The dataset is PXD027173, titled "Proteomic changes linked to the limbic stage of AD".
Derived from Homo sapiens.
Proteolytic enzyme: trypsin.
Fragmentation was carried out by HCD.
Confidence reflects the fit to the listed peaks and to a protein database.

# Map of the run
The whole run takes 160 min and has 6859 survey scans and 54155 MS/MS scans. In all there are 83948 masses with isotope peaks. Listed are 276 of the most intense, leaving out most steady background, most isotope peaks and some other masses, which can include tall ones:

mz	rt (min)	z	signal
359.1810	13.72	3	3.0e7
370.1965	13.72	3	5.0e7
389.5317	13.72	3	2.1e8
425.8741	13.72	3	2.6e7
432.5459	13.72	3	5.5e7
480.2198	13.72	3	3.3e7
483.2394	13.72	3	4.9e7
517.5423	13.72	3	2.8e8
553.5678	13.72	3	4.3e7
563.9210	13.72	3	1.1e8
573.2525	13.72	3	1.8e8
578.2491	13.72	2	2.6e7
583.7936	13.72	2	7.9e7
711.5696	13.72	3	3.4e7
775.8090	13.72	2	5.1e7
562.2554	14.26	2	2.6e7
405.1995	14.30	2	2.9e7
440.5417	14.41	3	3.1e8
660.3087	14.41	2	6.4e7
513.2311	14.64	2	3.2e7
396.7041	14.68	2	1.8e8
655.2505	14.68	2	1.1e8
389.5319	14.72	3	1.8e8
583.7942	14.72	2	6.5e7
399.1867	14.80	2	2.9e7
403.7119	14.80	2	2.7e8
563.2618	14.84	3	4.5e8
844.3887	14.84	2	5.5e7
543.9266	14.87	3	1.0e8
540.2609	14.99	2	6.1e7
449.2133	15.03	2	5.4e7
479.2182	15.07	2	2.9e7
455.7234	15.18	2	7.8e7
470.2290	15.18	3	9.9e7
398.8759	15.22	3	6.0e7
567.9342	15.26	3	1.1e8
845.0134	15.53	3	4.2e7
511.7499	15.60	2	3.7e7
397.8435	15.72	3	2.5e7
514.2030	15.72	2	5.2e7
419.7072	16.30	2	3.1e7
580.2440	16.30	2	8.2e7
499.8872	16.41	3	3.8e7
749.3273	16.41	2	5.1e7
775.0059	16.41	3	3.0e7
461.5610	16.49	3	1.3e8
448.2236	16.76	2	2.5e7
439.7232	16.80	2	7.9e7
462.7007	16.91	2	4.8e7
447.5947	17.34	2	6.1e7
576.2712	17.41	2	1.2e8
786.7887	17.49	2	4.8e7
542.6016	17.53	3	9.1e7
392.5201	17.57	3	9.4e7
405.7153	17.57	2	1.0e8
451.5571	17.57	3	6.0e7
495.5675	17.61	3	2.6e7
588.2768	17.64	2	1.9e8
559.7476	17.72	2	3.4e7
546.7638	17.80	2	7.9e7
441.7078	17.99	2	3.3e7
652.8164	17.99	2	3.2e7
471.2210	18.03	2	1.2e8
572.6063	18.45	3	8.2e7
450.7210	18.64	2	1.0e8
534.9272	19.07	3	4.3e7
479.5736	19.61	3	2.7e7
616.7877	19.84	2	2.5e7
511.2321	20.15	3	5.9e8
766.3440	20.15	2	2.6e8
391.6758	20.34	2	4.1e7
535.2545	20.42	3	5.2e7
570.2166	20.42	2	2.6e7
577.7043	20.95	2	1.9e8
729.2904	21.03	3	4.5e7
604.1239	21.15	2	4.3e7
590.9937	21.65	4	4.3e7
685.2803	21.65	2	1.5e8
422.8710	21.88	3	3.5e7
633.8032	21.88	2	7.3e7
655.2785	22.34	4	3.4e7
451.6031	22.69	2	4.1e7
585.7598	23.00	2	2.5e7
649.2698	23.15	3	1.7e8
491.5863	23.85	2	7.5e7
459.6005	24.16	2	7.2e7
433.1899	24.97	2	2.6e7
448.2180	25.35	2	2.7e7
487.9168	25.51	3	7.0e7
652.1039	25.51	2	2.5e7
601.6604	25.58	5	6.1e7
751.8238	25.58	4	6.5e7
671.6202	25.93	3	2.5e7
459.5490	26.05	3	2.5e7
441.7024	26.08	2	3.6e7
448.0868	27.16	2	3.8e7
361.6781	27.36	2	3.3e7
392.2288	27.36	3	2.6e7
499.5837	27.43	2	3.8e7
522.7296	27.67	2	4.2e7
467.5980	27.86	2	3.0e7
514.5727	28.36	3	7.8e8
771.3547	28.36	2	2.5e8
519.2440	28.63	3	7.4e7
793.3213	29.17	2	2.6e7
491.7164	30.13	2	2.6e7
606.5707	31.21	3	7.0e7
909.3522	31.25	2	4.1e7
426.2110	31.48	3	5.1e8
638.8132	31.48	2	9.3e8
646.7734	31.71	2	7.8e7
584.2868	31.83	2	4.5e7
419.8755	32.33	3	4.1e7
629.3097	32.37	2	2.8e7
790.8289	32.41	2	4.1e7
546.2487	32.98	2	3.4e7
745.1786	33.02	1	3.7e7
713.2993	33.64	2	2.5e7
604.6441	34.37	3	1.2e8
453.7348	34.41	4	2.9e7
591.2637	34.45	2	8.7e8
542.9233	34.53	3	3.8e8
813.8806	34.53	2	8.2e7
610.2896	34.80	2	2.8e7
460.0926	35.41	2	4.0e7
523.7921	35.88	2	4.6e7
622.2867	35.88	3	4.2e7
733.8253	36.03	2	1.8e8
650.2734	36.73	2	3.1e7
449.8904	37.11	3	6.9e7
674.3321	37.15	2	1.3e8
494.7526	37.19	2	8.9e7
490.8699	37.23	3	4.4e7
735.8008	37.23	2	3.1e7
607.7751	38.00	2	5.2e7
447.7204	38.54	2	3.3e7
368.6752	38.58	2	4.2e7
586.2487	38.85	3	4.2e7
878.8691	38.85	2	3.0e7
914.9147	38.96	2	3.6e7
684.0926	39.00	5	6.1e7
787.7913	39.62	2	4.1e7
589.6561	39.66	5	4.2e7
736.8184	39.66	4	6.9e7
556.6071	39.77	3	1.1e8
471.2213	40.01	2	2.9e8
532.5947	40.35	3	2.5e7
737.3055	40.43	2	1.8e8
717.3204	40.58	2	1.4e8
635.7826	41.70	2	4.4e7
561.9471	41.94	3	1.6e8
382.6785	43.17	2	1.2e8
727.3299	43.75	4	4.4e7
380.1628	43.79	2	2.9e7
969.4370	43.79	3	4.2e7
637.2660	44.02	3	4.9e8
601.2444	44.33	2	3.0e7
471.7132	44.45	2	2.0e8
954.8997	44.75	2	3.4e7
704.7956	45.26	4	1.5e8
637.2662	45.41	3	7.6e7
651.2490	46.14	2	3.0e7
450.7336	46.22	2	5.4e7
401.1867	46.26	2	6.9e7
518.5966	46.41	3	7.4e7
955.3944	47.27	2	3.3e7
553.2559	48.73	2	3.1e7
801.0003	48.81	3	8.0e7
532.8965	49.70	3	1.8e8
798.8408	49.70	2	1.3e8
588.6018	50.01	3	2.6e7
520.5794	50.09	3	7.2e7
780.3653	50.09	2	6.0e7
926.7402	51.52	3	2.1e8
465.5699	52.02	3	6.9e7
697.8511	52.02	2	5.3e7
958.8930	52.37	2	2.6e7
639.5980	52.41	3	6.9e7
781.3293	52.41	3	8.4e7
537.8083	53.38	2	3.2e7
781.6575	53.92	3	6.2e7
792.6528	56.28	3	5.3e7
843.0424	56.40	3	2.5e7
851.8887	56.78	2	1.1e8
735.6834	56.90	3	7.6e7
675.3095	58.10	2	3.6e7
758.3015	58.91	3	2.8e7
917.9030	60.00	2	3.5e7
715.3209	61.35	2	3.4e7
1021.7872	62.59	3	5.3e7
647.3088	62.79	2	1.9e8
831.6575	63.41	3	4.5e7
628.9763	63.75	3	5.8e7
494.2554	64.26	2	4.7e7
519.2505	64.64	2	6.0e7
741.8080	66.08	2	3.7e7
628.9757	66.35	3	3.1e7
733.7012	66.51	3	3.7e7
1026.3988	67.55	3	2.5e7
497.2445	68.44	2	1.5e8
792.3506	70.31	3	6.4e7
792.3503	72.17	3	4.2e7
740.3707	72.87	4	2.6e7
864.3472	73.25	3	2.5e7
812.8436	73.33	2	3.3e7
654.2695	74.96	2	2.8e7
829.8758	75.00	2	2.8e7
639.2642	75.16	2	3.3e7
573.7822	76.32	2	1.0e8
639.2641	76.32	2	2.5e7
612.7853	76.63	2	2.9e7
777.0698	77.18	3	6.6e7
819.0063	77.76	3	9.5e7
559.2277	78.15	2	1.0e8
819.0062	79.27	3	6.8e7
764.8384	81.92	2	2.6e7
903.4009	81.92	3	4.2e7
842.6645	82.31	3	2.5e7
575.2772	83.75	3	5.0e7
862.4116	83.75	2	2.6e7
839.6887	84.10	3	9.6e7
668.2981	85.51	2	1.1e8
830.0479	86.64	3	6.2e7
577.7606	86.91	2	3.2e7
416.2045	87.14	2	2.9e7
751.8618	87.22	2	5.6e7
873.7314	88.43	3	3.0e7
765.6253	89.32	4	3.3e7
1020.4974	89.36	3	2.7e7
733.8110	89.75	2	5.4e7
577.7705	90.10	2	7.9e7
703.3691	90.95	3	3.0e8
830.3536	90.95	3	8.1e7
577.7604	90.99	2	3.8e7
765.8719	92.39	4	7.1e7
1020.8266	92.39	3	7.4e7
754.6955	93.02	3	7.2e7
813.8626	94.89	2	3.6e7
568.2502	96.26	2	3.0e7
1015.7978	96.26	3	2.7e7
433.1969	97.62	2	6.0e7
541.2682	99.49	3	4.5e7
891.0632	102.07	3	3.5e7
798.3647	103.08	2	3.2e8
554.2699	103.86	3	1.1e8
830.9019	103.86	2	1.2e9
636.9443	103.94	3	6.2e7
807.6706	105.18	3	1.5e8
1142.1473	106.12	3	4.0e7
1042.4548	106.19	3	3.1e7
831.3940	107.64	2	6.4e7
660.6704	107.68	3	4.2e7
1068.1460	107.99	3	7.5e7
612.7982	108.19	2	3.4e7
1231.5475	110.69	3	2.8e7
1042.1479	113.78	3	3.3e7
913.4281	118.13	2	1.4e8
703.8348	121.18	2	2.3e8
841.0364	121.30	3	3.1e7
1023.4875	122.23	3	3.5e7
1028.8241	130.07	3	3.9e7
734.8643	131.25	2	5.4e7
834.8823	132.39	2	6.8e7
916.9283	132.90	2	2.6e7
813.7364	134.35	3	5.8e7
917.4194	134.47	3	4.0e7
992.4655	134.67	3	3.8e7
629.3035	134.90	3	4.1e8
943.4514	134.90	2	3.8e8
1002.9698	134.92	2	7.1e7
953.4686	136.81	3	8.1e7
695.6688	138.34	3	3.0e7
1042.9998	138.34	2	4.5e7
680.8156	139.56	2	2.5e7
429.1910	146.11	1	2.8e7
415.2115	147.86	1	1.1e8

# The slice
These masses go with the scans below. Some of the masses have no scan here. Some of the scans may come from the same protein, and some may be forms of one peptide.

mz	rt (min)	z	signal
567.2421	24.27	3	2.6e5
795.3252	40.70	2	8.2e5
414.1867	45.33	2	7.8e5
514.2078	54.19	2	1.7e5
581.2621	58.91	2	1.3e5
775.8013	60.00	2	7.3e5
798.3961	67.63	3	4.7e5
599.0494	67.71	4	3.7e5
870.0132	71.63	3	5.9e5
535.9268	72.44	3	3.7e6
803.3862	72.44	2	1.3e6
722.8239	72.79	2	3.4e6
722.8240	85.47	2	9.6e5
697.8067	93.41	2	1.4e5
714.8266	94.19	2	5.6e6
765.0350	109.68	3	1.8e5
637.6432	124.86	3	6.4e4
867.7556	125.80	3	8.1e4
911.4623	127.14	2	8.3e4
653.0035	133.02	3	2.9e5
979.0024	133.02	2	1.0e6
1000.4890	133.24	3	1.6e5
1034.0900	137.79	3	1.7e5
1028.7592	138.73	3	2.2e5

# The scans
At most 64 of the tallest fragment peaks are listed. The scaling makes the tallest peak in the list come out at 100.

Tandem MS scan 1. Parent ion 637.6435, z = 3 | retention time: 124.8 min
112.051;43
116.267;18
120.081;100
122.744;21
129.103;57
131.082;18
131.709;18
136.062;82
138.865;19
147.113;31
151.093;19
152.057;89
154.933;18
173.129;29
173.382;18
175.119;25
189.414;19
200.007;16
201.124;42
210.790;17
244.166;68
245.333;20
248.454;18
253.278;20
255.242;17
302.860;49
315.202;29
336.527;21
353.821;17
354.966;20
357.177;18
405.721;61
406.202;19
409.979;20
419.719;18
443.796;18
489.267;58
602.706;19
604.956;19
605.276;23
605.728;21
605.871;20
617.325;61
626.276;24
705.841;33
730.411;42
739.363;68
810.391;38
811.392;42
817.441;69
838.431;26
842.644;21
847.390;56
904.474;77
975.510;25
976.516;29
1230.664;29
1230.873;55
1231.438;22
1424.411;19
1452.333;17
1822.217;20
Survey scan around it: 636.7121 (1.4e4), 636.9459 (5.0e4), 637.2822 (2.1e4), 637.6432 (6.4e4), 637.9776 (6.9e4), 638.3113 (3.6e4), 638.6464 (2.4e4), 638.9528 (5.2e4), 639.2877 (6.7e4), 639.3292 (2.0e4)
Candidate peptides:
#1 VEQALS[+79.9663]EVASSLQSSAPK | 99%
Peak identities: y9 = 904.474, y8 = 817.441, b7-H3PO4 = 739.363, y2 = 244.166, y6 = 617.325, y5 = 489.267, y1-H2O = 129.103, y7 = 730.411, a2 = 201.124, y1 = 147.113, y10 isotope = 976.516, y3 = 315.202, b8-H3PO4 = 838.431, y10 = 975.510, b3 = 357.177

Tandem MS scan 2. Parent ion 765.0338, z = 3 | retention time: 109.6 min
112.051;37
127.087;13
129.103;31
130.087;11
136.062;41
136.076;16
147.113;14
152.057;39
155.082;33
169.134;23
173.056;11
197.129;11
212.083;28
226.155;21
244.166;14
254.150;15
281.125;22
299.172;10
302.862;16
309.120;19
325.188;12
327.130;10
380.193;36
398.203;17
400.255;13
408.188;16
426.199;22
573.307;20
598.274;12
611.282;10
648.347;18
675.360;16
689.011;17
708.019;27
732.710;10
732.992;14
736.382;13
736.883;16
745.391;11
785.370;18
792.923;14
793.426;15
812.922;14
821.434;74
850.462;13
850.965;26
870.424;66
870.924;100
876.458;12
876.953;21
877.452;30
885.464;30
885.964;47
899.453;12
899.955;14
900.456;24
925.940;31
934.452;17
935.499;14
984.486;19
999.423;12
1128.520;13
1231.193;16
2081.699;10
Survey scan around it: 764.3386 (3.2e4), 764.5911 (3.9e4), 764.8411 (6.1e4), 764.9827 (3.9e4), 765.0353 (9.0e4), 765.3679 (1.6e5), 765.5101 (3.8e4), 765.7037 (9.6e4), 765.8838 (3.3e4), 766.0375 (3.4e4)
Candidate peptides:
#1 GDGPVQGIINFEQKES[+79.9663]NGPVK | 85%
#2 none of these | 15%
Peak identities: y15++ isotope = 870.924, y15-H3PO4++ = 821.434, y15++ = 870.424, y16-H3PO4++ isotope = 885.964, y1-H2O = 129.103, y16-NH3++ = 925.940, y16-H3PO4++ = 885.464, b5 = 426.199, b4-H2O = 309.120, y13++ = 785.370, a5 = 398.203, y16++ = 934.452, y13-H3PO4++ isotope = 736.883, b5-H2O = 408.188, int(GPV) = 254.150, y14-H3PO4++ isotope = 793.426, y1 = 147.113, y14-H3PO4++ = 792.923, y13-H3PO4++ = 736.382, y4 = 400.255, int(PVQ) = 325.188, y10++ = 598.274, b2 = 173.056, y1-NH3 = 130.087, b4 = 327.130, b7 = 611.282, int(QGI) = 299.172

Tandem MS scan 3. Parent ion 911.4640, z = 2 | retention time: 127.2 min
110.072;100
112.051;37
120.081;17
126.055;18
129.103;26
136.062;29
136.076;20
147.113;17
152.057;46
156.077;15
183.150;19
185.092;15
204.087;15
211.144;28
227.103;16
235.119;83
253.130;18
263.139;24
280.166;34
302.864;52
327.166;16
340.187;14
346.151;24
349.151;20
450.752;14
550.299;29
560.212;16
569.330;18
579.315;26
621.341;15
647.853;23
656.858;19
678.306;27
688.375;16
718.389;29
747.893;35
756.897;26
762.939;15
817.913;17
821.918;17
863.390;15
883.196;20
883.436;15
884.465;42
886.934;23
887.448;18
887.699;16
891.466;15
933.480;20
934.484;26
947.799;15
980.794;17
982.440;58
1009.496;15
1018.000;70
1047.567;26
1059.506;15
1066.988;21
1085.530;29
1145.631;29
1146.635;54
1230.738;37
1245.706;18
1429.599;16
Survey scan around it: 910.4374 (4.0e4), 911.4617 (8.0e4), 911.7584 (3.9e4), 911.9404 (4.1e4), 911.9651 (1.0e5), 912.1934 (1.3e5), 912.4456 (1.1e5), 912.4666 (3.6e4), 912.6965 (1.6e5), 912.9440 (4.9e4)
Candidate peptides:
#1 EAS[+79.9663]PLVVISQPAPISPH | 75%
#2 none of these | 25%
Peak identities: imm H = 110.072, y2-H2O = 235.119, y7 = 718.389, y11 = 1145.631, y5 = 550.299, b6-H3PO4 = 579.315, y9 = 933.480, y2 = 253.130, b5-H2O = 560.212, y6 = 621.341, y1 = 156.077

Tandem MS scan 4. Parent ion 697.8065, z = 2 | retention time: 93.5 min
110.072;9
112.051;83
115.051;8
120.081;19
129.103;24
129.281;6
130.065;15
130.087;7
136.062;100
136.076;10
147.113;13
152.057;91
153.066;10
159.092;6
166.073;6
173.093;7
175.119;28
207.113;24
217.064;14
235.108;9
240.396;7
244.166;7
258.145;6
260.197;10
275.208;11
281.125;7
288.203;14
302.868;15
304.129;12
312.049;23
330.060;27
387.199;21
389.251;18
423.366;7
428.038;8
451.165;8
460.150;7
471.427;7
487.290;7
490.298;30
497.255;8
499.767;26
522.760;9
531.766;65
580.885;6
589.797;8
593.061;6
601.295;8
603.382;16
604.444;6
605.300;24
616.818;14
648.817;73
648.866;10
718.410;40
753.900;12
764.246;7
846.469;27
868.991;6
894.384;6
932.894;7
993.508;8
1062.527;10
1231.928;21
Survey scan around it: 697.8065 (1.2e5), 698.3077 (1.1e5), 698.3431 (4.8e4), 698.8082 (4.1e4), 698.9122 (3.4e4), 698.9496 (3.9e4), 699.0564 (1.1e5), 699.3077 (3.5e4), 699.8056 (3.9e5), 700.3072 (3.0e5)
Candidate peptides:
#1 SFS[+79.9663]M[+15.9949]QDLTTIR | 99%
Peak identities: prec-H3PO4++ = 648.817, y9-H3PO4++ = 531.766, y6 = 718.410, y4 = 490.298, y1 = 175.119, y7 = 846.469, y10-H3PO4++ = 605.300, a2 = 207.113, imm F = 120.081, y3 = 389.251, y5 = 603.382, y2 = 288.203, b3-H3PO4 = 304.129, y9-H3PO4 = 1062.527, b2 = 235.108, y8 = 993.508, y8++ = 497.255, b4-H3PO4 = 451.165

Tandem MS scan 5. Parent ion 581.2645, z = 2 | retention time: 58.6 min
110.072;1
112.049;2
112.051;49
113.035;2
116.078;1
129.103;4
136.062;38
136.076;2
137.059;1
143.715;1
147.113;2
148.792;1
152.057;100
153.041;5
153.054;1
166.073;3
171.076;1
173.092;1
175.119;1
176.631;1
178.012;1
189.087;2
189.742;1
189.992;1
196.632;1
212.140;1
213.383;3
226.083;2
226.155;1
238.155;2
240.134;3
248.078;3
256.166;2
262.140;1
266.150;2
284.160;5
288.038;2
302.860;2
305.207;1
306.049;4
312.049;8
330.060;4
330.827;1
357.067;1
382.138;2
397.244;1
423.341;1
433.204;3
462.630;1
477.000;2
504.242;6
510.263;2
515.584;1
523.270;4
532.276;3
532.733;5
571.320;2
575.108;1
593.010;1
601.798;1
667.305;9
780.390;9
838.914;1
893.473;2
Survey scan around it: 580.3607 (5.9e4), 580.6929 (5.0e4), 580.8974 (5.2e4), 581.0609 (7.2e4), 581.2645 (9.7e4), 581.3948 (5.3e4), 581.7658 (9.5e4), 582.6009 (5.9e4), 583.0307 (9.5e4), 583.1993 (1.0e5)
Candidate peptides:
#1 S[+79.9663]TILYAGNDK | 60%
#2 ST[+79.9663]ILYAGNDK | 30%
The site of the modification is ambiguous.
Peak identities under the best match: y7 = 780.390, y6 = 667.305, y5 = 504.242, b3-H3PO4 = 284.160, y1-H2O = 129.103, y4 = 433.204, prec-H3PO4++ = 532.276, b3 = 382.138, y8 = 893.473, imm Y = 136.076, y1 = 147.113, b2-H3PO4 = 171.076, b4-H3PO4 = 397.244, y2 = 262.140

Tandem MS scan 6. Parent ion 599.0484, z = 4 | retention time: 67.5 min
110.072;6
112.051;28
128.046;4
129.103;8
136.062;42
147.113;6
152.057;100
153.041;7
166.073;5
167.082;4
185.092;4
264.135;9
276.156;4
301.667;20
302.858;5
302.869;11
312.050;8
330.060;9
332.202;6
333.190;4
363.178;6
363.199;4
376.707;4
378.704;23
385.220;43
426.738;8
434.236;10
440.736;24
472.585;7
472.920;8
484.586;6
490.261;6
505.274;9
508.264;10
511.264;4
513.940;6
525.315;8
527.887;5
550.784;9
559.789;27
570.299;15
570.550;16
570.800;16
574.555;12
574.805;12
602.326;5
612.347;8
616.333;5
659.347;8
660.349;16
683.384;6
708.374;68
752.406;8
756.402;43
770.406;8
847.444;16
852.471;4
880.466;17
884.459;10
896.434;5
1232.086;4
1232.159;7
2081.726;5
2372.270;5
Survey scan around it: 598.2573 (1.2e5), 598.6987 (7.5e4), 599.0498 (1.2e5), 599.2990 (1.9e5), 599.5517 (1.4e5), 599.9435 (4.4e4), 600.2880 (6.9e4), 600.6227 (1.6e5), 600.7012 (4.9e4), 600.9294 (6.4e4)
Candidate peptides:
#1 ASRPLSAS[+79.9663]QPSLPHGAPGPAASTR | 98%
Peak identities: y15++ = 708.374, y8 = 756.402, y12++ = 559.789, b9-H3PO4++ = 440.736, y8++ = 378.704, y6++ = 301.667, b9-H3PO4 = 880.466, b18-H3PO4++ = 847.444, prec-H3PO4++++ isotope = 574.805, prec-H3PO4++++ = 574.555, y10 = 884.459, y4 = 434.236, y12-H2O++ = 550.784, y5 = 505.274, y7 = 659.347, b5 = 525.315, y15+++ isotope = 472.920, b6 = 612.347, b8-H3PO4 = 752.406, b16-H3PO4++ = 770.406, y15+++ = 472.585, imm H = 110.072, int(PHGA) = 363.178, b7 = 683.384, b18++ = 896.434, y6 = 602.326, y13++ = 616.333, y11++ = 511.264, int(PS-H2O) = 167.082, y3 = 363.199, b8-H3PO4++ = 376.707, b7-H2O++ = 333.190, int(PS) = 185.092

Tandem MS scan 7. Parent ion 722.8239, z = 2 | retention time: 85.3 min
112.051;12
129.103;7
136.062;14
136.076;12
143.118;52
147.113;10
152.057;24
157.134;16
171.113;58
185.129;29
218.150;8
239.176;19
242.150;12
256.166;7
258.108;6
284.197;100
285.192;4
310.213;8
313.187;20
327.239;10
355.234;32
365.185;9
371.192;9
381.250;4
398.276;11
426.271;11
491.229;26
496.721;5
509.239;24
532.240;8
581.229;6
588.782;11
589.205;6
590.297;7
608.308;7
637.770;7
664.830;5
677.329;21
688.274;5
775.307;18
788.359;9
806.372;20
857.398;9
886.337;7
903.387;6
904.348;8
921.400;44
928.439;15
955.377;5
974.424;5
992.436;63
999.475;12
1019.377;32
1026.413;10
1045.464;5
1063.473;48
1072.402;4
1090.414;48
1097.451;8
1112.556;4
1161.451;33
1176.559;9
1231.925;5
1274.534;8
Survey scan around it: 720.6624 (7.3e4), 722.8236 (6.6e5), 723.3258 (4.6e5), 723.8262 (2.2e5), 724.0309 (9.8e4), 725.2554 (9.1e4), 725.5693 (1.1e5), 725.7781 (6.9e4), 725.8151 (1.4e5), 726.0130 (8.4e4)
Candidate peptides:
#1 GILAADESVGS[+79.9663]M[+15.9949]AK | 90%
#2 GILAADES[+79.9663]VGSM[+15.9949]AK | 5%
The site of the modification is ambiguous.
Peak identities under the best match: b3 = 284.197, y10-H3PO4 = 992.436, b2 = 171.113, a2 = 143.118, y10 = 1090.414, y11-H3PO4 = 1063.473, y9-H3PO4 = 921.400, y11 = 1161.451, b4 = 355.234, y9 = 1019.377, int(LA) = 185.129, y5-H3PO4 = 491.229, y7-H3PO4 = 677.329, y8-H3PO4 = 806.372, y7 = 775.307, int(LA-CO) = 157.134, a5 = 398.276, y12-H3PO4++ = 588.782, b5 = 426.271, y1 = 147.113, a4 = 327.239, y10-CH4SO = 1026.413, int(LAAD) = 371.192, y3 = 365.185, y12-H3PO4 = 1176.559, y8 = 904.348, y11-H3PO4++ = 532.240, y12 = 1274.534, y2 = 218.150, y11-CH4SO = 1097.451, y8-H2O = 886.337, y1-H2O = 129.103, int(LAA) = 256.166, y12++ = 637.770, y6-H3PO4 = 590.297, y5 = 589.205, y11++ = 581.229, int(AAD) = 258.108, y10-H3PO4++ = 496.721, y6 = 688.274, y9-CH4SO = 955.377, y10-H2O = 1072.402

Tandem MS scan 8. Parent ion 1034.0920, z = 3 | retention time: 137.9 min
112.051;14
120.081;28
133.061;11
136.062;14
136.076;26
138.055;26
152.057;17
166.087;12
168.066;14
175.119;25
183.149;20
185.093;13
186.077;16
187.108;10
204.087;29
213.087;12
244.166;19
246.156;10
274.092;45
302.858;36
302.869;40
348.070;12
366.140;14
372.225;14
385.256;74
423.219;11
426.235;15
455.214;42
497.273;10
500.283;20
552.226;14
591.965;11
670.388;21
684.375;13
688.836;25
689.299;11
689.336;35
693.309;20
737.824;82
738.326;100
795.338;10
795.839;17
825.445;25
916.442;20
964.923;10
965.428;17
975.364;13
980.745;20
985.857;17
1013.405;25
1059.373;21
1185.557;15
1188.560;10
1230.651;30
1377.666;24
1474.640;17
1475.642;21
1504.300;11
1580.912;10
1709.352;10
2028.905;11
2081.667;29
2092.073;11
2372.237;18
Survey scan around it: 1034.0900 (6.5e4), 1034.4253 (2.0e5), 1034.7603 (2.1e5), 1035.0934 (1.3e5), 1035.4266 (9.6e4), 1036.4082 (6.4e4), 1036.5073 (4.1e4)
Candidate peptides:
#1 GM[+15.9949]C[+57.0215]EQSYWNPLEDPPC[+57.0215]QS[+79.9663]PLDDPLR | 90%
Peak identities: y12++ isotope = 738.326, y12++ = 737.824, y3 = 385.256, int(PLED) = 455.214, y12-H3PO4++ isotope = 689.336, imm Y = 136.076, y1 = 175.119, y7 = 825.445, y12-H3PO4++ = 688.836, y12 isotope = 1475.642, y4 = 500.283, y16++ isotope = 965.428, y12 = 1474.640, y13++ isotope = 795.839, y11++ = 689.299, y13++ = 795.338, y16++ = 964.923

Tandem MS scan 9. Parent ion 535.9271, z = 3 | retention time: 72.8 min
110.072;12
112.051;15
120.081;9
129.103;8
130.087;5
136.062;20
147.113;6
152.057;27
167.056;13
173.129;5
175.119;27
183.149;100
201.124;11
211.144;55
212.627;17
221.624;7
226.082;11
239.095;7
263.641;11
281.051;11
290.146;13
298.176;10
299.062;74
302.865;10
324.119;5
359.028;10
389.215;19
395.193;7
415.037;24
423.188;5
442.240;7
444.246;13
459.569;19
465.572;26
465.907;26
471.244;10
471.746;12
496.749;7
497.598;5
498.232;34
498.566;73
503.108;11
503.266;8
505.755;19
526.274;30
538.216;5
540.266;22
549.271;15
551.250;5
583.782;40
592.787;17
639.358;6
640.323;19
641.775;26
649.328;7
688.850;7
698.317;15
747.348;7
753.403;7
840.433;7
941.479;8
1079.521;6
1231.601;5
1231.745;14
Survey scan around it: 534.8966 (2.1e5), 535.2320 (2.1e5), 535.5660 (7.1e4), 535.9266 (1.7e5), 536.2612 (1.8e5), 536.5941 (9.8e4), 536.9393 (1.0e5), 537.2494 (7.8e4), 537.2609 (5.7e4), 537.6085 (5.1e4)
Candidate peptides:
#1 LPISSS[+79.9663]TSNLHVDR | 90%
#2 LPISS[+79.9663]STSNLHVDR | 10%
The site of the modification is ambiguous.
Peak identities under the best match: a2 = 183.149, b2 = 211.144, y13+++ = 498.232, y4 = 526.274, y1 = 175.119, y11++ = 641.775, y3 = 389.215, y9-H3PO4++ = 505.755, y11-H3PO4++ = 592.787, y12++ = 698.317, y10-H3PO4++ = 549.271, y2 = 290.146, imm H = 110.072, y8++ isotope = 471.746, y4++ = 263.641, y8++ = 471.244, int(PIS) = 298.176, y8 = 941.479, prec-H3PO4+++ = 503.266, y7 = 840.433, y6 = 753.403, y12-H3PO4++ = 649.328, y5 = 639.358

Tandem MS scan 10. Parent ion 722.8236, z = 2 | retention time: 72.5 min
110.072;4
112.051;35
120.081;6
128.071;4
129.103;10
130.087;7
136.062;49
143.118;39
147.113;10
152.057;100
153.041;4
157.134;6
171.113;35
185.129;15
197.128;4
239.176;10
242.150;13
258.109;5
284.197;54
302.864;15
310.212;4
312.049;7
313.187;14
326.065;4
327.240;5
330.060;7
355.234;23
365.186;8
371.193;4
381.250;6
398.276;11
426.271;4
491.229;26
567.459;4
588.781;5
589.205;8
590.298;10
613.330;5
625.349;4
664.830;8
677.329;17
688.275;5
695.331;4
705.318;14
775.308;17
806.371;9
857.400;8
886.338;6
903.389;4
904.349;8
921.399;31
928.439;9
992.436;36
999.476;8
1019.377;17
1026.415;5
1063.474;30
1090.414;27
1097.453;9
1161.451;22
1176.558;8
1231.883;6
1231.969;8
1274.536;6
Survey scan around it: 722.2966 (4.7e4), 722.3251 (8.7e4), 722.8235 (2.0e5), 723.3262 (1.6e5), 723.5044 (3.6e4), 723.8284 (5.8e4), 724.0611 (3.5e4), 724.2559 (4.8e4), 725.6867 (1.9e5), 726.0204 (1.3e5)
Same precursor as scan 7, but 13 min earlier. The peaks in common include scan 7's y5, y6, y7, y8, y9, y10, y11 and y12.
Candidate peptides:
#1 GILAADESVGS[+79.9663]M[+15.9949]AK | 99%
Peak identities: b3 = 284.197, a2 = 143.118, y10-H3PO4 = 992.436, b2 = 171.113, y9-H3PO4 = 921.399, y11-H3PO4 = 1063.474, y10 = 1090.414, y5-H3PO4 = 491.229, b4 = 355.234, y11 = 1161.451, y7-H3PO4 = 677.329, y7 = 775.308, y9 = 1019.377, int(LA) = 185.129, a5 = 398.276, y1 = 147.113, y1-H2O = 129.103, y6-H3PO4 = 590.298, y8-H3PO4 = 806.371, y11-CH4SO = 1097.453, y5 = 589.205, y8 = 904.349, y3 = 365.186, y12-H3PO4 = 1176.558, y1-NH3 = 130.087, int(LA-CO) = 157.134, y12 = 1274.536, y8-H2O = 886.338, a4 = 327.240, y10-CH4SO = 1026.415, y12-H3PO4++ = 588.781, y6 = 688.275, int(AAD) = 258.109, int(LAAD) = 371.193, b5 = 426.271

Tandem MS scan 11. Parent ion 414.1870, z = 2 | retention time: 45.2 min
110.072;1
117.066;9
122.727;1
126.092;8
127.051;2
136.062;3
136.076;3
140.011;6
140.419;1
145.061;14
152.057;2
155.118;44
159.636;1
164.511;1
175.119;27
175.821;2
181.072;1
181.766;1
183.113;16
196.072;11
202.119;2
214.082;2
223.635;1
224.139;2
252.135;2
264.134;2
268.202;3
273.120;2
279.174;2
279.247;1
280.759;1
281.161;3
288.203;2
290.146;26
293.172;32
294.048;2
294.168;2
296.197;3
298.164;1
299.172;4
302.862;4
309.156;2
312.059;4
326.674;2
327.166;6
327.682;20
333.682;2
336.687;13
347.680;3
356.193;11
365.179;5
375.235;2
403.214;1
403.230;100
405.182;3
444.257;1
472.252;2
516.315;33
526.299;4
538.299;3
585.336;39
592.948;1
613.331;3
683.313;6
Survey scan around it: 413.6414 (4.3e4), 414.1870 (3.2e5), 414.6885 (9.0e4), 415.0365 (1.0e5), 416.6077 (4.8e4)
Candidate peptides:
#1 GSS[+79.9663]LLDR | 98%
Peak identities: y3 = 403.230, y5-H3PO4 = 585.336, y4 = 516.315, y5-H3PO4++ = 293.172, y1 = 175.119, y2 = 290.146, b2 = 145.061, y6-H3PO4++ = 336.687, a2 = 117.066, y5 = 683.313, b4-H3PO4 = 327.166, b3 = 312.059, prec-H2O++ = 405.182, b3-H2O = 294.048, y2-NH3 = 273.120, b2-H2O = 127.051, b3-H3PO4 = 214.082

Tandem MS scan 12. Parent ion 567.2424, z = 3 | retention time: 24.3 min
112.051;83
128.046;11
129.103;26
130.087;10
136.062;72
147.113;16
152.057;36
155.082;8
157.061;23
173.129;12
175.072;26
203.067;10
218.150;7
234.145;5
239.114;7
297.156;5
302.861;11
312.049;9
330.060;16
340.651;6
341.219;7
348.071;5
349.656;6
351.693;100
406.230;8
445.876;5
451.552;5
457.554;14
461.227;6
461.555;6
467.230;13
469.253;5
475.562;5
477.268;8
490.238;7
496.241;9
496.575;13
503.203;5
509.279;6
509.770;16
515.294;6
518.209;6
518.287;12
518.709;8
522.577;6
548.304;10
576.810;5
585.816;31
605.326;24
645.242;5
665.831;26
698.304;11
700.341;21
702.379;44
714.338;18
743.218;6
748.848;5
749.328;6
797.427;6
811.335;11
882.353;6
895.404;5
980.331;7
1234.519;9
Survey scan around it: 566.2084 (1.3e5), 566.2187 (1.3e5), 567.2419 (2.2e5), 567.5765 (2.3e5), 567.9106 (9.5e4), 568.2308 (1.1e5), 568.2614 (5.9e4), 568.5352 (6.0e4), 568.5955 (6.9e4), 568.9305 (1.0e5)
Candidate peptides:
#1 DSS[+79.9663]C[+57.0215]GRPGTPGAASTAK | 99%
Peak identities: y8++ = 351.693, y8 = 702.379, y13++ = 585.816, y14++ = 665.831, y1-H2O = 129.103, a2 = 175.072, y7 = 605.326, y15-H3PO4++ = 700.341, y1 = 147.113, y1-NH3 = 130.087, y6 = 548.304, b2 = 203.067, y4 = 406.230, y5 = 477.268, y2 = 218.150, b9-H2O = 980.331, y15++ = 749.328, b6 = 743.218, b6-H3PO4 = 645.242, int(PGAA) = 297.156, y13-H2O++ = 576.810

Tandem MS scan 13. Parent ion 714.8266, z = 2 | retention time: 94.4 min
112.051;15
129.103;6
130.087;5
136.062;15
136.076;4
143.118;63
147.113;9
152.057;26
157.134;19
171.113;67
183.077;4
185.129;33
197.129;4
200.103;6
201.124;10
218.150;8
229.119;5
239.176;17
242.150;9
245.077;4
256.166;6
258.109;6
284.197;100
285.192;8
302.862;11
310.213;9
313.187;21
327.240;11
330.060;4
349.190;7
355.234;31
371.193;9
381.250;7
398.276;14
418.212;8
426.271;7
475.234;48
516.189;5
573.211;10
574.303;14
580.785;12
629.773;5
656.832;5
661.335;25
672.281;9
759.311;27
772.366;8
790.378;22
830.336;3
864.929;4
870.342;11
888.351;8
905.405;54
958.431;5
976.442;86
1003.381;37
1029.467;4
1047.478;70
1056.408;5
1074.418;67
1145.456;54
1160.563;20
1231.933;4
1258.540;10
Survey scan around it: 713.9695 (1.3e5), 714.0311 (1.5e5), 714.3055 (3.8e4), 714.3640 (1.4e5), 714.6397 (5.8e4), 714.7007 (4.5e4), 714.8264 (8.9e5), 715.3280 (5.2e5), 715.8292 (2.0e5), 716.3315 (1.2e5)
Compared with scan 10, the neutral mass is about 15.99 Da lighter. The peaks in common include that scan's b2, b3, b4, b5 and y1. Shifted by that mass: scan 10's y3 to 349.190, y5 to 573.211, y6 to 672.281, y7 to 759.311, y8 to 888.351.
Candidate peptides:
#1 GILAADESVGS[+79.9663]MAK | 99%
Peak identities: b3 = 284.197, y10-H3PO4 = 976.442, y11-H3PO4 = 1047.478, y10 = 1074.418, b2 = 171.113, a2 = 143.118, y9-H3PO4 = 905.405, y11 = 1145.456, y5-H3PO4 = 475.234, y9 = 1003.381, int(LA) = 185.129, b4 = 355.234, y7 = 759.311, y7-H3PO4 = 661.335, y8-H3PO4 = 790.378, y12-H3PO4 = 1160.563, int(LA-CO) = 157.134, y6-H3PO4 = 574.303, a5 = 398.276, y12-H3PO4++ = 580.785, y8-H2O = 870.342, a4 = 327.240, y12 = 1258.540, y5 = 573.211, y2-NH3 = 201.124, y1 = 147.113, y6 = 672.281, int(LAAD) = 371.193, y8 = 888.351, y4-H3PO4 = 418.212, y2 = 218.150, y3 = 349.190, b5 = 426.271, y1-H2O = 129.103, int(LAA) = 256.166, int(AAD) = 258.109, y10-H2O = 1056.408, y12++ = 629.773, y1-NH3 = 130.087, y4 = 516.189, int(DE) = 245.077

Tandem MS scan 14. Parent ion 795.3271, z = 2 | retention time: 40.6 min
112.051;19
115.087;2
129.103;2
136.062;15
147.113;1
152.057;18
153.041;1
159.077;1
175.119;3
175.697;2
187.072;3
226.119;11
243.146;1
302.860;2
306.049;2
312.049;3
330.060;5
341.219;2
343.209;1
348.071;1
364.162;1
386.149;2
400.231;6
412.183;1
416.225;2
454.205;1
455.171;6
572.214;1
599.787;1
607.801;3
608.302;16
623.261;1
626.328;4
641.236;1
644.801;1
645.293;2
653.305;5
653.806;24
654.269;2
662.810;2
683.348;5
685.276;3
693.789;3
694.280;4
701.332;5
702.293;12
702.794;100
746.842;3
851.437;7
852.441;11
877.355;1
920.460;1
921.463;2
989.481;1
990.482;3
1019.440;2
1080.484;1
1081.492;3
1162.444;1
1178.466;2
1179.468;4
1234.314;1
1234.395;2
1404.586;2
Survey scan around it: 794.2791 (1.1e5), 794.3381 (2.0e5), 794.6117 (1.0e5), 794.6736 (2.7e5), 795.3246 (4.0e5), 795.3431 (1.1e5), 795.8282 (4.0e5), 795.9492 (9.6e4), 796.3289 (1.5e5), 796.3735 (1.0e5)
Candidate peptides:
#1 GEPQC[+57.0215]S[+79.9663]PAGPEGPAR | 99%
Peak identities: y13++ = 702.293, y9 = 851.437, y4 = 400.231, y13-H3PO4++ = 653.305, y7 = 683.348, y6 = 626.328, y1 = 175.119, b2 = 187.072, y11 = 1178.466, y3 = 343.209, y10-H3PO4 = 920.460, y11-H3PO4 = 1080.484, a2 = 159.077, b5 = 572.214, b4 = 412.183, b6-H3PO4 = 641.236

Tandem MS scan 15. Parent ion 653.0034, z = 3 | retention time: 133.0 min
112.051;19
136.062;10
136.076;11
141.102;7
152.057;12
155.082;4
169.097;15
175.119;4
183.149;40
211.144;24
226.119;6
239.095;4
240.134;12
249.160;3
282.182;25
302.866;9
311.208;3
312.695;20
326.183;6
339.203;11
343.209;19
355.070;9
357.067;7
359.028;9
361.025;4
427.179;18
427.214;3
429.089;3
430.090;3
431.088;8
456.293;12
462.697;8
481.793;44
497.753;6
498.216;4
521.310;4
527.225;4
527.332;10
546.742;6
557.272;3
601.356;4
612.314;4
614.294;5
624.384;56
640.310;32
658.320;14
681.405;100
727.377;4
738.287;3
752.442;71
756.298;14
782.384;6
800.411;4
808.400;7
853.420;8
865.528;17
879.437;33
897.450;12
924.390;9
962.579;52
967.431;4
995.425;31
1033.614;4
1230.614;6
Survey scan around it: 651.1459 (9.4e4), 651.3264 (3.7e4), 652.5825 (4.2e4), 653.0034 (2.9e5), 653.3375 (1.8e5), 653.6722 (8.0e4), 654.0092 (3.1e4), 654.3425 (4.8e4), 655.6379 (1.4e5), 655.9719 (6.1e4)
Candidate peptides:
#1 TS[+79.9663]PYGGLPAAPLAGPALPAR | 65%
#2 T[+79.9663]SPYGGLPAAPLAGPALPAR | 35%
The site of the modification is ambiguous.
Peak identities under the best match: y7 = 681.405, y8 = 752.442, y6 = 624.384, y10 = 962.579, y10++ = 481.793, int(LP-CO) = 183.149, b10 = 995.425, int(LPA) = 282.182, int(LP) = 211.144, y6++ = 312.695, y3 = 343.209, y9 = 865.528, int(PA) = 169.097, b7-H3PO4 = 658.320, b7 = 756.298, b10-H3PO4 = 897.450, int(PAA) = 240.134, y4 = 456.293, imm Y = 136.076, int(GLPA) = 339.203, y5 = 527.332, b9 = 924.390, int(PA-CO) = 141.102, int(AGP) = 226.119, y3-NH3 = 326.183, y13++ = 601.356, y1 = 175.119, y11 = 1033.614, int(GP) = 155.082, a10 = 967.431, int(PAAPLA) = 521.310, b7-H2O = 738.287

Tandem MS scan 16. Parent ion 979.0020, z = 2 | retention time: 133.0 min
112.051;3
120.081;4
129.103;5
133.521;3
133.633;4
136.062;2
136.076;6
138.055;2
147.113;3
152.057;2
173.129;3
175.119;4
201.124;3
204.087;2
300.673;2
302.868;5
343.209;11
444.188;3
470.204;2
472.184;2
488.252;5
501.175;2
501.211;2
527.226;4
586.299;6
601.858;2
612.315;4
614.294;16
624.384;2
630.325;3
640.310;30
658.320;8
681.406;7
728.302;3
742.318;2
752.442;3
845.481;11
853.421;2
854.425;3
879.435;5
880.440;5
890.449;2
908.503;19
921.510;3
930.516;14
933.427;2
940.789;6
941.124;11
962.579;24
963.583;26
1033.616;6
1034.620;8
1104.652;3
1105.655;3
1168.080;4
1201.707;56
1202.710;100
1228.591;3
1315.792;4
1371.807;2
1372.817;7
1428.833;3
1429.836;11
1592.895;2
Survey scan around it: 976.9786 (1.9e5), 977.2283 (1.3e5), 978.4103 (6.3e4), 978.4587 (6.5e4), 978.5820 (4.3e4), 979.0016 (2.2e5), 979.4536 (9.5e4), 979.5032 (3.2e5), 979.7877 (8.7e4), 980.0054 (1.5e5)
Candidate peptides:
#1 TS[+79.9663]PYGGLPAAPLAGPALPAR | 75%
#2 T[+79.9663]SPYGGLPAAPLAGPALPAR | 25%
The site of the modification is ambiguous.
Peak identities under the best match: y13 = 1201.707, y10 isotope = 963.583, y10 = 962.579, y3 = 343.209, y11 isotope = 1034.620, b7-H3PO4 = 658.320, y7 = 681.406, y11 = 1033.616, imm Y = 136.076, int(PYGGL) = 488.252, y1 = 175.119, y12 isotope = 1105.655, y8 = 752.442, y12 = 1104.652, y16 = 1428.833, y15 = 1371.807, y6 = 624.384

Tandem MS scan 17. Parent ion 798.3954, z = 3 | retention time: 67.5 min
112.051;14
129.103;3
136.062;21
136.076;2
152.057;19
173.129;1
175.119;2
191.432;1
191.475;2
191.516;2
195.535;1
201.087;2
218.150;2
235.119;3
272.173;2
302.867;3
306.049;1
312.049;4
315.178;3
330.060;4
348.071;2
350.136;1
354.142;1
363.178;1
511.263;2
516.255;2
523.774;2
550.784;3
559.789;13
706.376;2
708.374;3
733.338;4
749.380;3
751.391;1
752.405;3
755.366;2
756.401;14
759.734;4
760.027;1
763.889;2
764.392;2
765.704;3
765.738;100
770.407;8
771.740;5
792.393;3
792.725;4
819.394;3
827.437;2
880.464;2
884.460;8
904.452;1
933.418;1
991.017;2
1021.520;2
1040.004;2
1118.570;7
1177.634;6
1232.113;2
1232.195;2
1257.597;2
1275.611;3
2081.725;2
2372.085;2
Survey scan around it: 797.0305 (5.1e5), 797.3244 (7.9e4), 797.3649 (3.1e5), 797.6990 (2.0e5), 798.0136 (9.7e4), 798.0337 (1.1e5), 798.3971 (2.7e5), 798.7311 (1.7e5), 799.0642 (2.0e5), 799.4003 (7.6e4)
Same neutral mass as scan 6, at another charge and at about the same time. Recurring here: scan 6's y8, y10, y11++, y12++ and y15++.
Candidate peptides:
#1 ASRPLSAS[+79.9663]QPSLPHGAPGPAASTR | 50%
#2 ASRPLS[+79.9663]ASQPSLPHGAPGPAASTR | 40%
The site of the modification is ambiguous.
Peak identities under the best match: prec-H3PO4+++ = 765.738, y8 = 756.401, y12++ = 559.789, y10 = 884.460, b16-H3PO4++ = 770.407, y12 = 1118.570, b12-H3PO4 = 1177.634, prec-NH3+++ = 792.725, b16++ = 819.394, int(PH) = 235.119, b3 = 315.178, y15++ = 708.374, y12-H2O++ = 550.784, b8-H3PO4 = 752.405, prec-H2O+++ = 792.393, b12 = 1275.611, y9 = 827.437, b9-H3PO4 = 880.464, y21-H3PO4++ = 991.017, b14++ = 755.366, y11++ = 511.263, y1 = 175.119, b14-H3PO4++ = 706.376, y21++ = 1040.004, y11 = 1021.520, b12-H2O = 1257.597, y16-NH3++ isotope = 764.392, y16-NH3++ = 763.889, int(PHGA) = 363.178

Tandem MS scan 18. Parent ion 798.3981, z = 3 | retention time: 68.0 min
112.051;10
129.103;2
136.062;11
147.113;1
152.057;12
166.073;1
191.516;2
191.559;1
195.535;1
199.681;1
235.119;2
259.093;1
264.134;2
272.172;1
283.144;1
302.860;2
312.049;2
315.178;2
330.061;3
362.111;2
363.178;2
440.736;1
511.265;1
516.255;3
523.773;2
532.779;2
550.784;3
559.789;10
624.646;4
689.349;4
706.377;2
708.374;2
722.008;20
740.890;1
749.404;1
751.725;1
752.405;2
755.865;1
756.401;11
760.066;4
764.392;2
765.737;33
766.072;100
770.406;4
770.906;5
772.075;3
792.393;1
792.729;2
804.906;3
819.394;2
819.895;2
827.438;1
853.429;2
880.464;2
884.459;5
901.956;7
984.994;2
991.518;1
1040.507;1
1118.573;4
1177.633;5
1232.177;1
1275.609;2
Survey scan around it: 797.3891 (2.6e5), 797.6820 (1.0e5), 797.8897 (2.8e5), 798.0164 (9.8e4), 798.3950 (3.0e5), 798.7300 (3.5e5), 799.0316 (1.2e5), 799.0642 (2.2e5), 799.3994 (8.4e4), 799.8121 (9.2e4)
Candidate peptides:
#1 ASRPLSAS[+79.9663]QPSLPHGAPGPAASTR | 50%
#2 ASRPLS[+79.9663]ASQPSLPHGAPGPAASTR | 40%
#3 none of these | 10%
The site of the modification is ambiguous.
Peak identities under the best match: prec-H3PO4+++ = 765.737, y8 = 756.401, y12++ = 559.789, b16-H3PO4++ isotope = 770.906, b12-H3PO4 = 1177.633, y10 = 884.459, y12 = 1118.573, b16-H3PO4++ = 770.406, y12-H2O++ = 550.784, prec-H2O+++ isotope = 792.729, b16++ isotope = 819.895, b12 = 1275.609, b3 = 315.178, b9-H3PO4 = 880.464, y15++ = 708.374, b11-H3PO4++ = 532.779, b8-H3PO4 = 752.405, b16++ = 819.394, b14-H3PO4++ = 706.377, int(PHGA) = 363.178, b9-H3PO4++ = 440.736, y9 = 827.438, y11++ = 511.265, prec-H2O+++ = 792.393

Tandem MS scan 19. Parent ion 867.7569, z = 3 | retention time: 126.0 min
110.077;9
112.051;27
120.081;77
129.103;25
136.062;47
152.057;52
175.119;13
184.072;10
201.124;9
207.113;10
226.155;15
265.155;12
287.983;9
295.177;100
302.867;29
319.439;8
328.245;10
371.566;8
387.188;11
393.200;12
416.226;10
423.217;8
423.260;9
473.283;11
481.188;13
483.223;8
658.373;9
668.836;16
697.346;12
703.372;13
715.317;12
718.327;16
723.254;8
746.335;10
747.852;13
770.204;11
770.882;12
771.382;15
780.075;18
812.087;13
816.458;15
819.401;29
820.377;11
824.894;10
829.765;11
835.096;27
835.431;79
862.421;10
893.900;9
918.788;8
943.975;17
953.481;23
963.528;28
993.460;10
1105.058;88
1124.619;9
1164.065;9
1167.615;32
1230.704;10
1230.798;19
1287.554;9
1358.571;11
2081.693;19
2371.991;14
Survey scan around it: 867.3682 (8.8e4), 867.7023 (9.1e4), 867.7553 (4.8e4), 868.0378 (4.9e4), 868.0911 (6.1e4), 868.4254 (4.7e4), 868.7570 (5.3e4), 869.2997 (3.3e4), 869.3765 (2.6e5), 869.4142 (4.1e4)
Candidate peptides:
#1 S[+79.9663]PKPGPAPHDQELGFFLETGLQR | 90%
Peak identities: b3-H3PO4 = 295.177, y20++ = 1105.058, prec-H3PO4+++ isotope = 835.431, imm F = 120.081, y10 = 1167.615, y8 = 963.528, prec-H3PO4+++ = 835.096, y16++ = 943.975, b13-H3PO4++ = 668.836, b15-H3PO4++ isotope = 771.382, y7 = 816.458, y6 = 703.372, y22+++ = 812.087, y1 = 175.119, b15-H3PO4++ = 770.882, b7 = 715.317, b14-H3PO4++ = 697.346, y4 = 473.283, b14++ = 746.335

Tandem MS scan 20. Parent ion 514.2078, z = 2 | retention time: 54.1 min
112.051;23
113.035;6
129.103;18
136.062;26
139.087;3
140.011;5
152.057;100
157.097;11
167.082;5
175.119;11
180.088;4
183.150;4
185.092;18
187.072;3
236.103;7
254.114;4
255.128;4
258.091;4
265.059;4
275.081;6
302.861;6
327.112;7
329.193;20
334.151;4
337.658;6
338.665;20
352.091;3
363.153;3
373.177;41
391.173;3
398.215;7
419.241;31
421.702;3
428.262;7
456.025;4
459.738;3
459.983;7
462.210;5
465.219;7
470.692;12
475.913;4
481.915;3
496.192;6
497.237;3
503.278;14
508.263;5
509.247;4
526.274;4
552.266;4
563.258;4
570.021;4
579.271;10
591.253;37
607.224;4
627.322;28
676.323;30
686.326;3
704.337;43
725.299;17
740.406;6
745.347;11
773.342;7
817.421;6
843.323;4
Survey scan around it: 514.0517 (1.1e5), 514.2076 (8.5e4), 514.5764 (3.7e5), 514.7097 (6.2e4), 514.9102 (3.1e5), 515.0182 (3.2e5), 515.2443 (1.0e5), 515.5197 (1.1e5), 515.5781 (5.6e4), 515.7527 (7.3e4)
Candidate peptides:
#1 SPS[+79.9663]PC[+57.0215]PFR | 99%
Peak identities: y6-H3PO4++ = 373.177, y3 = 419.241, y5 = 676.323, y5++ = 338.665, b2 = 185.092, y7++ = 470.692, a2 = 157.097, y1 = 175.119, y6-H3PO4 = 745.347, y4 = 579.271, prec-H3PO4++ = 465.219, b2-H2O = 167.082, b3-H3PO4 = 254.114, y6 = 843.323, y7-H3PO4++ = 421.702, b3 = 352.091

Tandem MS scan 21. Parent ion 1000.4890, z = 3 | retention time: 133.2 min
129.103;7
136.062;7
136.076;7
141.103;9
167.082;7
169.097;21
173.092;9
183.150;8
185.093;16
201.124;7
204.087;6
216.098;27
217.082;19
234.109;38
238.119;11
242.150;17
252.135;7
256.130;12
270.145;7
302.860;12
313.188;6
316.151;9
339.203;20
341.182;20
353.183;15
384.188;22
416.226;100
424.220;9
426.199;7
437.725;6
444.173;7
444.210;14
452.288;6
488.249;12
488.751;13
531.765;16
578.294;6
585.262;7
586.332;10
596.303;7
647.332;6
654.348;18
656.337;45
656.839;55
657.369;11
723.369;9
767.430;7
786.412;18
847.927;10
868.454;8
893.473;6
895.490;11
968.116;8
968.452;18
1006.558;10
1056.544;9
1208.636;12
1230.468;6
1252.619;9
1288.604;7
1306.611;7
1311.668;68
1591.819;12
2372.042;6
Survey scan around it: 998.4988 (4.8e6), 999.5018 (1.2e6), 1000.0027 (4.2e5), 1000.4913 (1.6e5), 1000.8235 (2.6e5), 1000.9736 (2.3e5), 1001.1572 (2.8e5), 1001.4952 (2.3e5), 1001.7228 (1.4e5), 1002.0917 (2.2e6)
Candidate peptides:
#1 VEGGS[+79.9663]PTLGLLGGSPSAQPGTGNVEAGIPSGR | 70%
#2 VEGGSPTLGLLGGS[+79.9663]PSAQPGTGNVEAGIPSGR | 10%
#3 VEGGSPT[+79.9663]LGLLGGSPSAQPGTGNVEAGIPSGR | 10%
The site of the modification is ambiguous.
Peak identities under the best match: y4 = 416.226, y14 = 1311.668, y14++ isotope = 656.839, y14++ = 656.337, int(GTG) = 216.098, int(PSAQ) = 384.188, int(AGIP) = 339.203, y8 = 786.412, int(AGI) = 242.150, int(PSA) = 256.130, y7 = 657.369, int(PSA-H2O) = 238.119, b11-H3PO4 = 1006.558, y6 = 586.332, y18++ = 847.927, y11 = 1056.544, b8-H3PO4 = 723.369, y9-NH3 = 868.454, a2 = 201.124, y14-H2O++ = 647.332, b10-H3PO4 = 893.473

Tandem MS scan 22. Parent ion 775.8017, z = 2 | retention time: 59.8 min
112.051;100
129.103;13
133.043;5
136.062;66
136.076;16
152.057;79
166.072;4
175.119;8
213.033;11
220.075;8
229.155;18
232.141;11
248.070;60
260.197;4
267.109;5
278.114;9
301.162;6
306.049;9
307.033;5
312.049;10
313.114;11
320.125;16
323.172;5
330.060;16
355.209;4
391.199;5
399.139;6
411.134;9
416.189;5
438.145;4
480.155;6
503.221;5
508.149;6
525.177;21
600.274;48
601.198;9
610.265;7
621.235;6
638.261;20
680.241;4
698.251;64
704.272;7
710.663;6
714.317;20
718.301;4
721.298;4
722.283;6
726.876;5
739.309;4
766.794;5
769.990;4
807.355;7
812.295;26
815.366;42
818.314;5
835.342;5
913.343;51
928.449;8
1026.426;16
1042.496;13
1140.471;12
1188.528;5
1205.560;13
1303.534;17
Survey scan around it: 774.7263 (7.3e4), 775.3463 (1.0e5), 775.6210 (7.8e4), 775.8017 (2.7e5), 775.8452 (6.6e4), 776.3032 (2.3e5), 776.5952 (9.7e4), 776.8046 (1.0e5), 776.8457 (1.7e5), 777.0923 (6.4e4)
Candidate peptides:
#1 SC[+57.0215]YNLTNPSDS[+79.9663]GR | 99%
Peak identities: y6 = 698.251, b2 = 248.070, y8 = 913.343, y6-H3PO4 = 600.274, y8-H3PO4 = 815.366, y7 = 812.295, b4 = 525.177, b5 = 638.261, y7-H3PO4 = 714.317, y11 = 1303.534, imm Y = 136.076, y9 = 1026.426, y10-H3PO4 = 1042.496, y11-H3PO4 = 1205.560, y10 = 1140.471, y2 = 232.141, y5 = 601.198, int(YN) = 278.114, b3 = 411.134, a2 = 220.075, y1 = 175.119, y9-H3PO4 = 928.449, a5 = 610.265, b5-NH3 = 621.235, b6-NH3 = 722.283, y3 = 399.139, y3-H3PO4 = 301.162, b4-NH3 = 508.149, y4-H3PO4 = 416.189, prec-H2O++ = 766.794, int(YNL) = 391.199, y5-H3PO4 = 503.221, imm C(cam) = 133.043, b7-H2O = 835.342, y6-H2O = 680.241, b6-H2O = 721.298, b6 = 739.309, int(C[+57.0215]YN) = 438.145

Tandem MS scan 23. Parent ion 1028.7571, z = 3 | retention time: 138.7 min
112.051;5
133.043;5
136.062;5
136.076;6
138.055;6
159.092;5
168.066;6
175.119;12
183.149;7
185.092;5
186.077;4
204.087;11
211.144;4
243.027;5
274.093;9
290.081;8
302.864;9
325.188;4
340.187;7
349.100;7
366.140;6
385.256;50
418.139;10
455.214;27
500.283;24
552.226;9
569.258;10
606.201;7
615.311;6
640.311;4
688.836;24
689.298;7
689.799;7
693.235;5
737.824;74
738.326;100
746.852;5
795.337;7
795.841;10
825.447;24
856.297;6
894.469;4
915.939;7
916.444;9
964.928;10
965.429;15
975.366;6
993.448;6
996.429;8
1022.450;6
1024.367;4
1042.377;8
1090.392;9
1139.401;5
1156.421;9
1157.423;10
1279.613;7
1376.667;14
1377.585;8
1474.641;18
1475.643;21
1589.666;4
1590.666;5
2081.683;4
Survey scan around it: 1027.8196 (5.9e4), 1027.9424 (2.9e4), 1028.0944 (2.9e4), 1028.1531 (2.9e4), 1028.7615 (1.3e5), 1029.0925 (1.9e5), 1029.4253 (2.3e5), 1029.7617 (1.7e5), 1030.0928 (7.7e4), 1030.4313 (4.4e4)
Against scan 8, the neutral mass is about 16.00 Da lighter. Recurring here: scan 8's y3, y4, y7, y11++, y12, y12++, y13++ and y16++.
Candidate peptides:
#1 GMC[+57.0215]EQSYWNPLEDPPC[+57.0215]QS[+79.9663]PLDDPLR | 99%
Peak identities: y12++ isotope = 738.326, y12++ = 737.824, y3 = 385.256, int(PLED) = 455.214, y4 = 500.283, y7 = 825.447, y12-H3PO4++ = 688.836, y12 isotope = 1475.643, y12 = 1474.641, y16++ isotope = 965.429, y12-H3PO4 = 1376.667, y1 = 175.119, int(C[+57.0215]EQ) = 418.139, y16++ = 964.928, b9 isotope = 1157.423, y13++ isotope = 795.841, b9 = 1156.421, y16-H3PO4++ isotope = 916.444, int(C[+57.0215]E) = 290.081, y11 = 1377.585, b8 = 1042.377, b5 = 606.201, y11-H3PO4 = 1279.613, b3 = 349.100, y11++ isotope = 689.799, int(PLE) = 340.187, y16-H3PO4++ = 915.939, y13++ = 795.337, int(PL-CO) = 183.149, y11++ = 689.298, b7 = 856.297, imm Y = 136.076, y5 = 615.311, imm W = 159.092, b9-NH3 = 1139.401, y13 isotope = 1590.666, b6 = 693.235, imm C(cam) = 133.043, int(PL) = 211.144, y8-H3PO4 = 894.469, int(NPL) = 325.188, y11-H3PO4++ = 640.311, b8-H2O = 1024.367, y13 = 1589.666

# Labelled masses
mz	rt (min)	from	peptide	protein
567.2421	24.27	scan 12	DSS[+79.9663]C[+57.0215]GRPGTPGAASTAK	HCN2
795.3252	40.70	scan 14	GEPQC[+57.0215]S[+79.9663]PAGPEGPAR	HCN2
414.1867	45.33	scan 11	GSS[+79.9663]LLDR	TTC7B (or a close relative)
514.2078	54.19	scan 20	SPS[+79.9663]PC[+57.0215]PFR	ITPKB
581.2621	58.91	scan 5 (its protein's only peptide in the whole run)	S[+79.9663]TILYAGNDK (site uncertain)	OPCML (or a close relative) (rests on one peptide)
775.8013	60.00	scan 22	SC[+57.0215]YNLTNPSDS[+79.9663]GR	TTC7B
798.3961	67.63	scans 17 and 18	ASRPLSAS[+79.9663]QPSLPHGAPGPAASTR (site uncertain)	HCN2
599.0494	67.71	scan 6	ASRPLSAS[+79.9663]QPSLPHGAPGPAASTR	HCN2
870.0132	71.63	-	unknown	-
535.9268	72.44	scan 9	LPISSS[+79.9663]TSNLHVDR (site uncertain)	TTC7B
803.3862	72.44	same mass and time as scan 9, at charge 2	LPISSS[+79.9663]TSNLHVDR (site uncertain)	TTC7B
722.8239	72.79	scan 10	GILAADESVGS[+79.9663]M[+15.9949]AK	ALDOC
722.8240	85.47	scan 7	GILAADESVGS[+79.9663]M[+15.9949]AK (site uncertain)	ALDOC
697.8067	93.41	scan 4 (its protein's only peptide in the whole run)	SFS[+79.9663]M[+15.9949]QDLTTIR	REEP1 (rests on one peptide)
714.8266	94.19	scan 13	GILAADESVGS[+79.9663]MAK	ALDOC
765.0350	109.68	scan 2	GDGPVQGIINFEQKES[+79.9663]NGPVK	SOD1
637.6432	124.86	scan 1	VEQALS[+79.9663]EVASSLQSSAPK	TTC7B
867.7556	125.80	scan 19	S[+79.9663]PKPGPAPHDQELGFFLETGLQR	TTC7B
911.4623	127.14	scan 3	EAS[+79.9663]PLVVISQPAPISPH (uncertain)	CALCOCO1, if the peptide is right
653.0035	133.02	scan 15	TS[+79.9663]PYGGLPAAPLAGPALPAR (site uncertain)	HCN2
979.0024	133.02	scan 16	TS[+79.9663]PYGGLPAAPLAGPALPAR (site uncertain)	HCN2
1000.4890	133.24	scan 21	VEGGS[+79.9663]PTLGLLGGSPSAQPGTGNVEAGIPSGR (site uncertain)	ITPKB
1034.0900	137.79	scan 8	GM[+15.9949]C[+57.0215]EQSYWNPLEDPPC[+57.0215]QS[+79.9663]PLDDPLR	TTC7B
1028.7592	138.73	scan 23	GMC[+57.0215]EQSYWNPLEDPPC[+57.0215]QS[+79.9663]PLDDPLR	TTC7B

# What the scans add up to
- Scans 1, 8, 9, 11, 19, 22 and 23: 6 peptides of Tetratricopeptide repeat protein 7B (TTC7B, Q86TV6). These scans cover residues 155-168, 202-224, 272-296, 615-634 and 668-685 of its 843 residues. 1 of the peptides could also come from a close relative.
- Scans 6, 12, 14, 15, 16, 17 and 18: 4 peptides of Potassium/sodium hyperpolarization-activated cyclic nucleotide-gated channel 2 (HCN2, Q9UL51). These scans cover residues 79-95, 105-119, 792-811 and 816-839 of its 889 residues.
- Scans 20 and 21: 2 peptides of Inositol-trisphosphate 3-kinase B (ITPKB, P27987). These scans cover residues 174-181 and 443-474 of its 946 residues.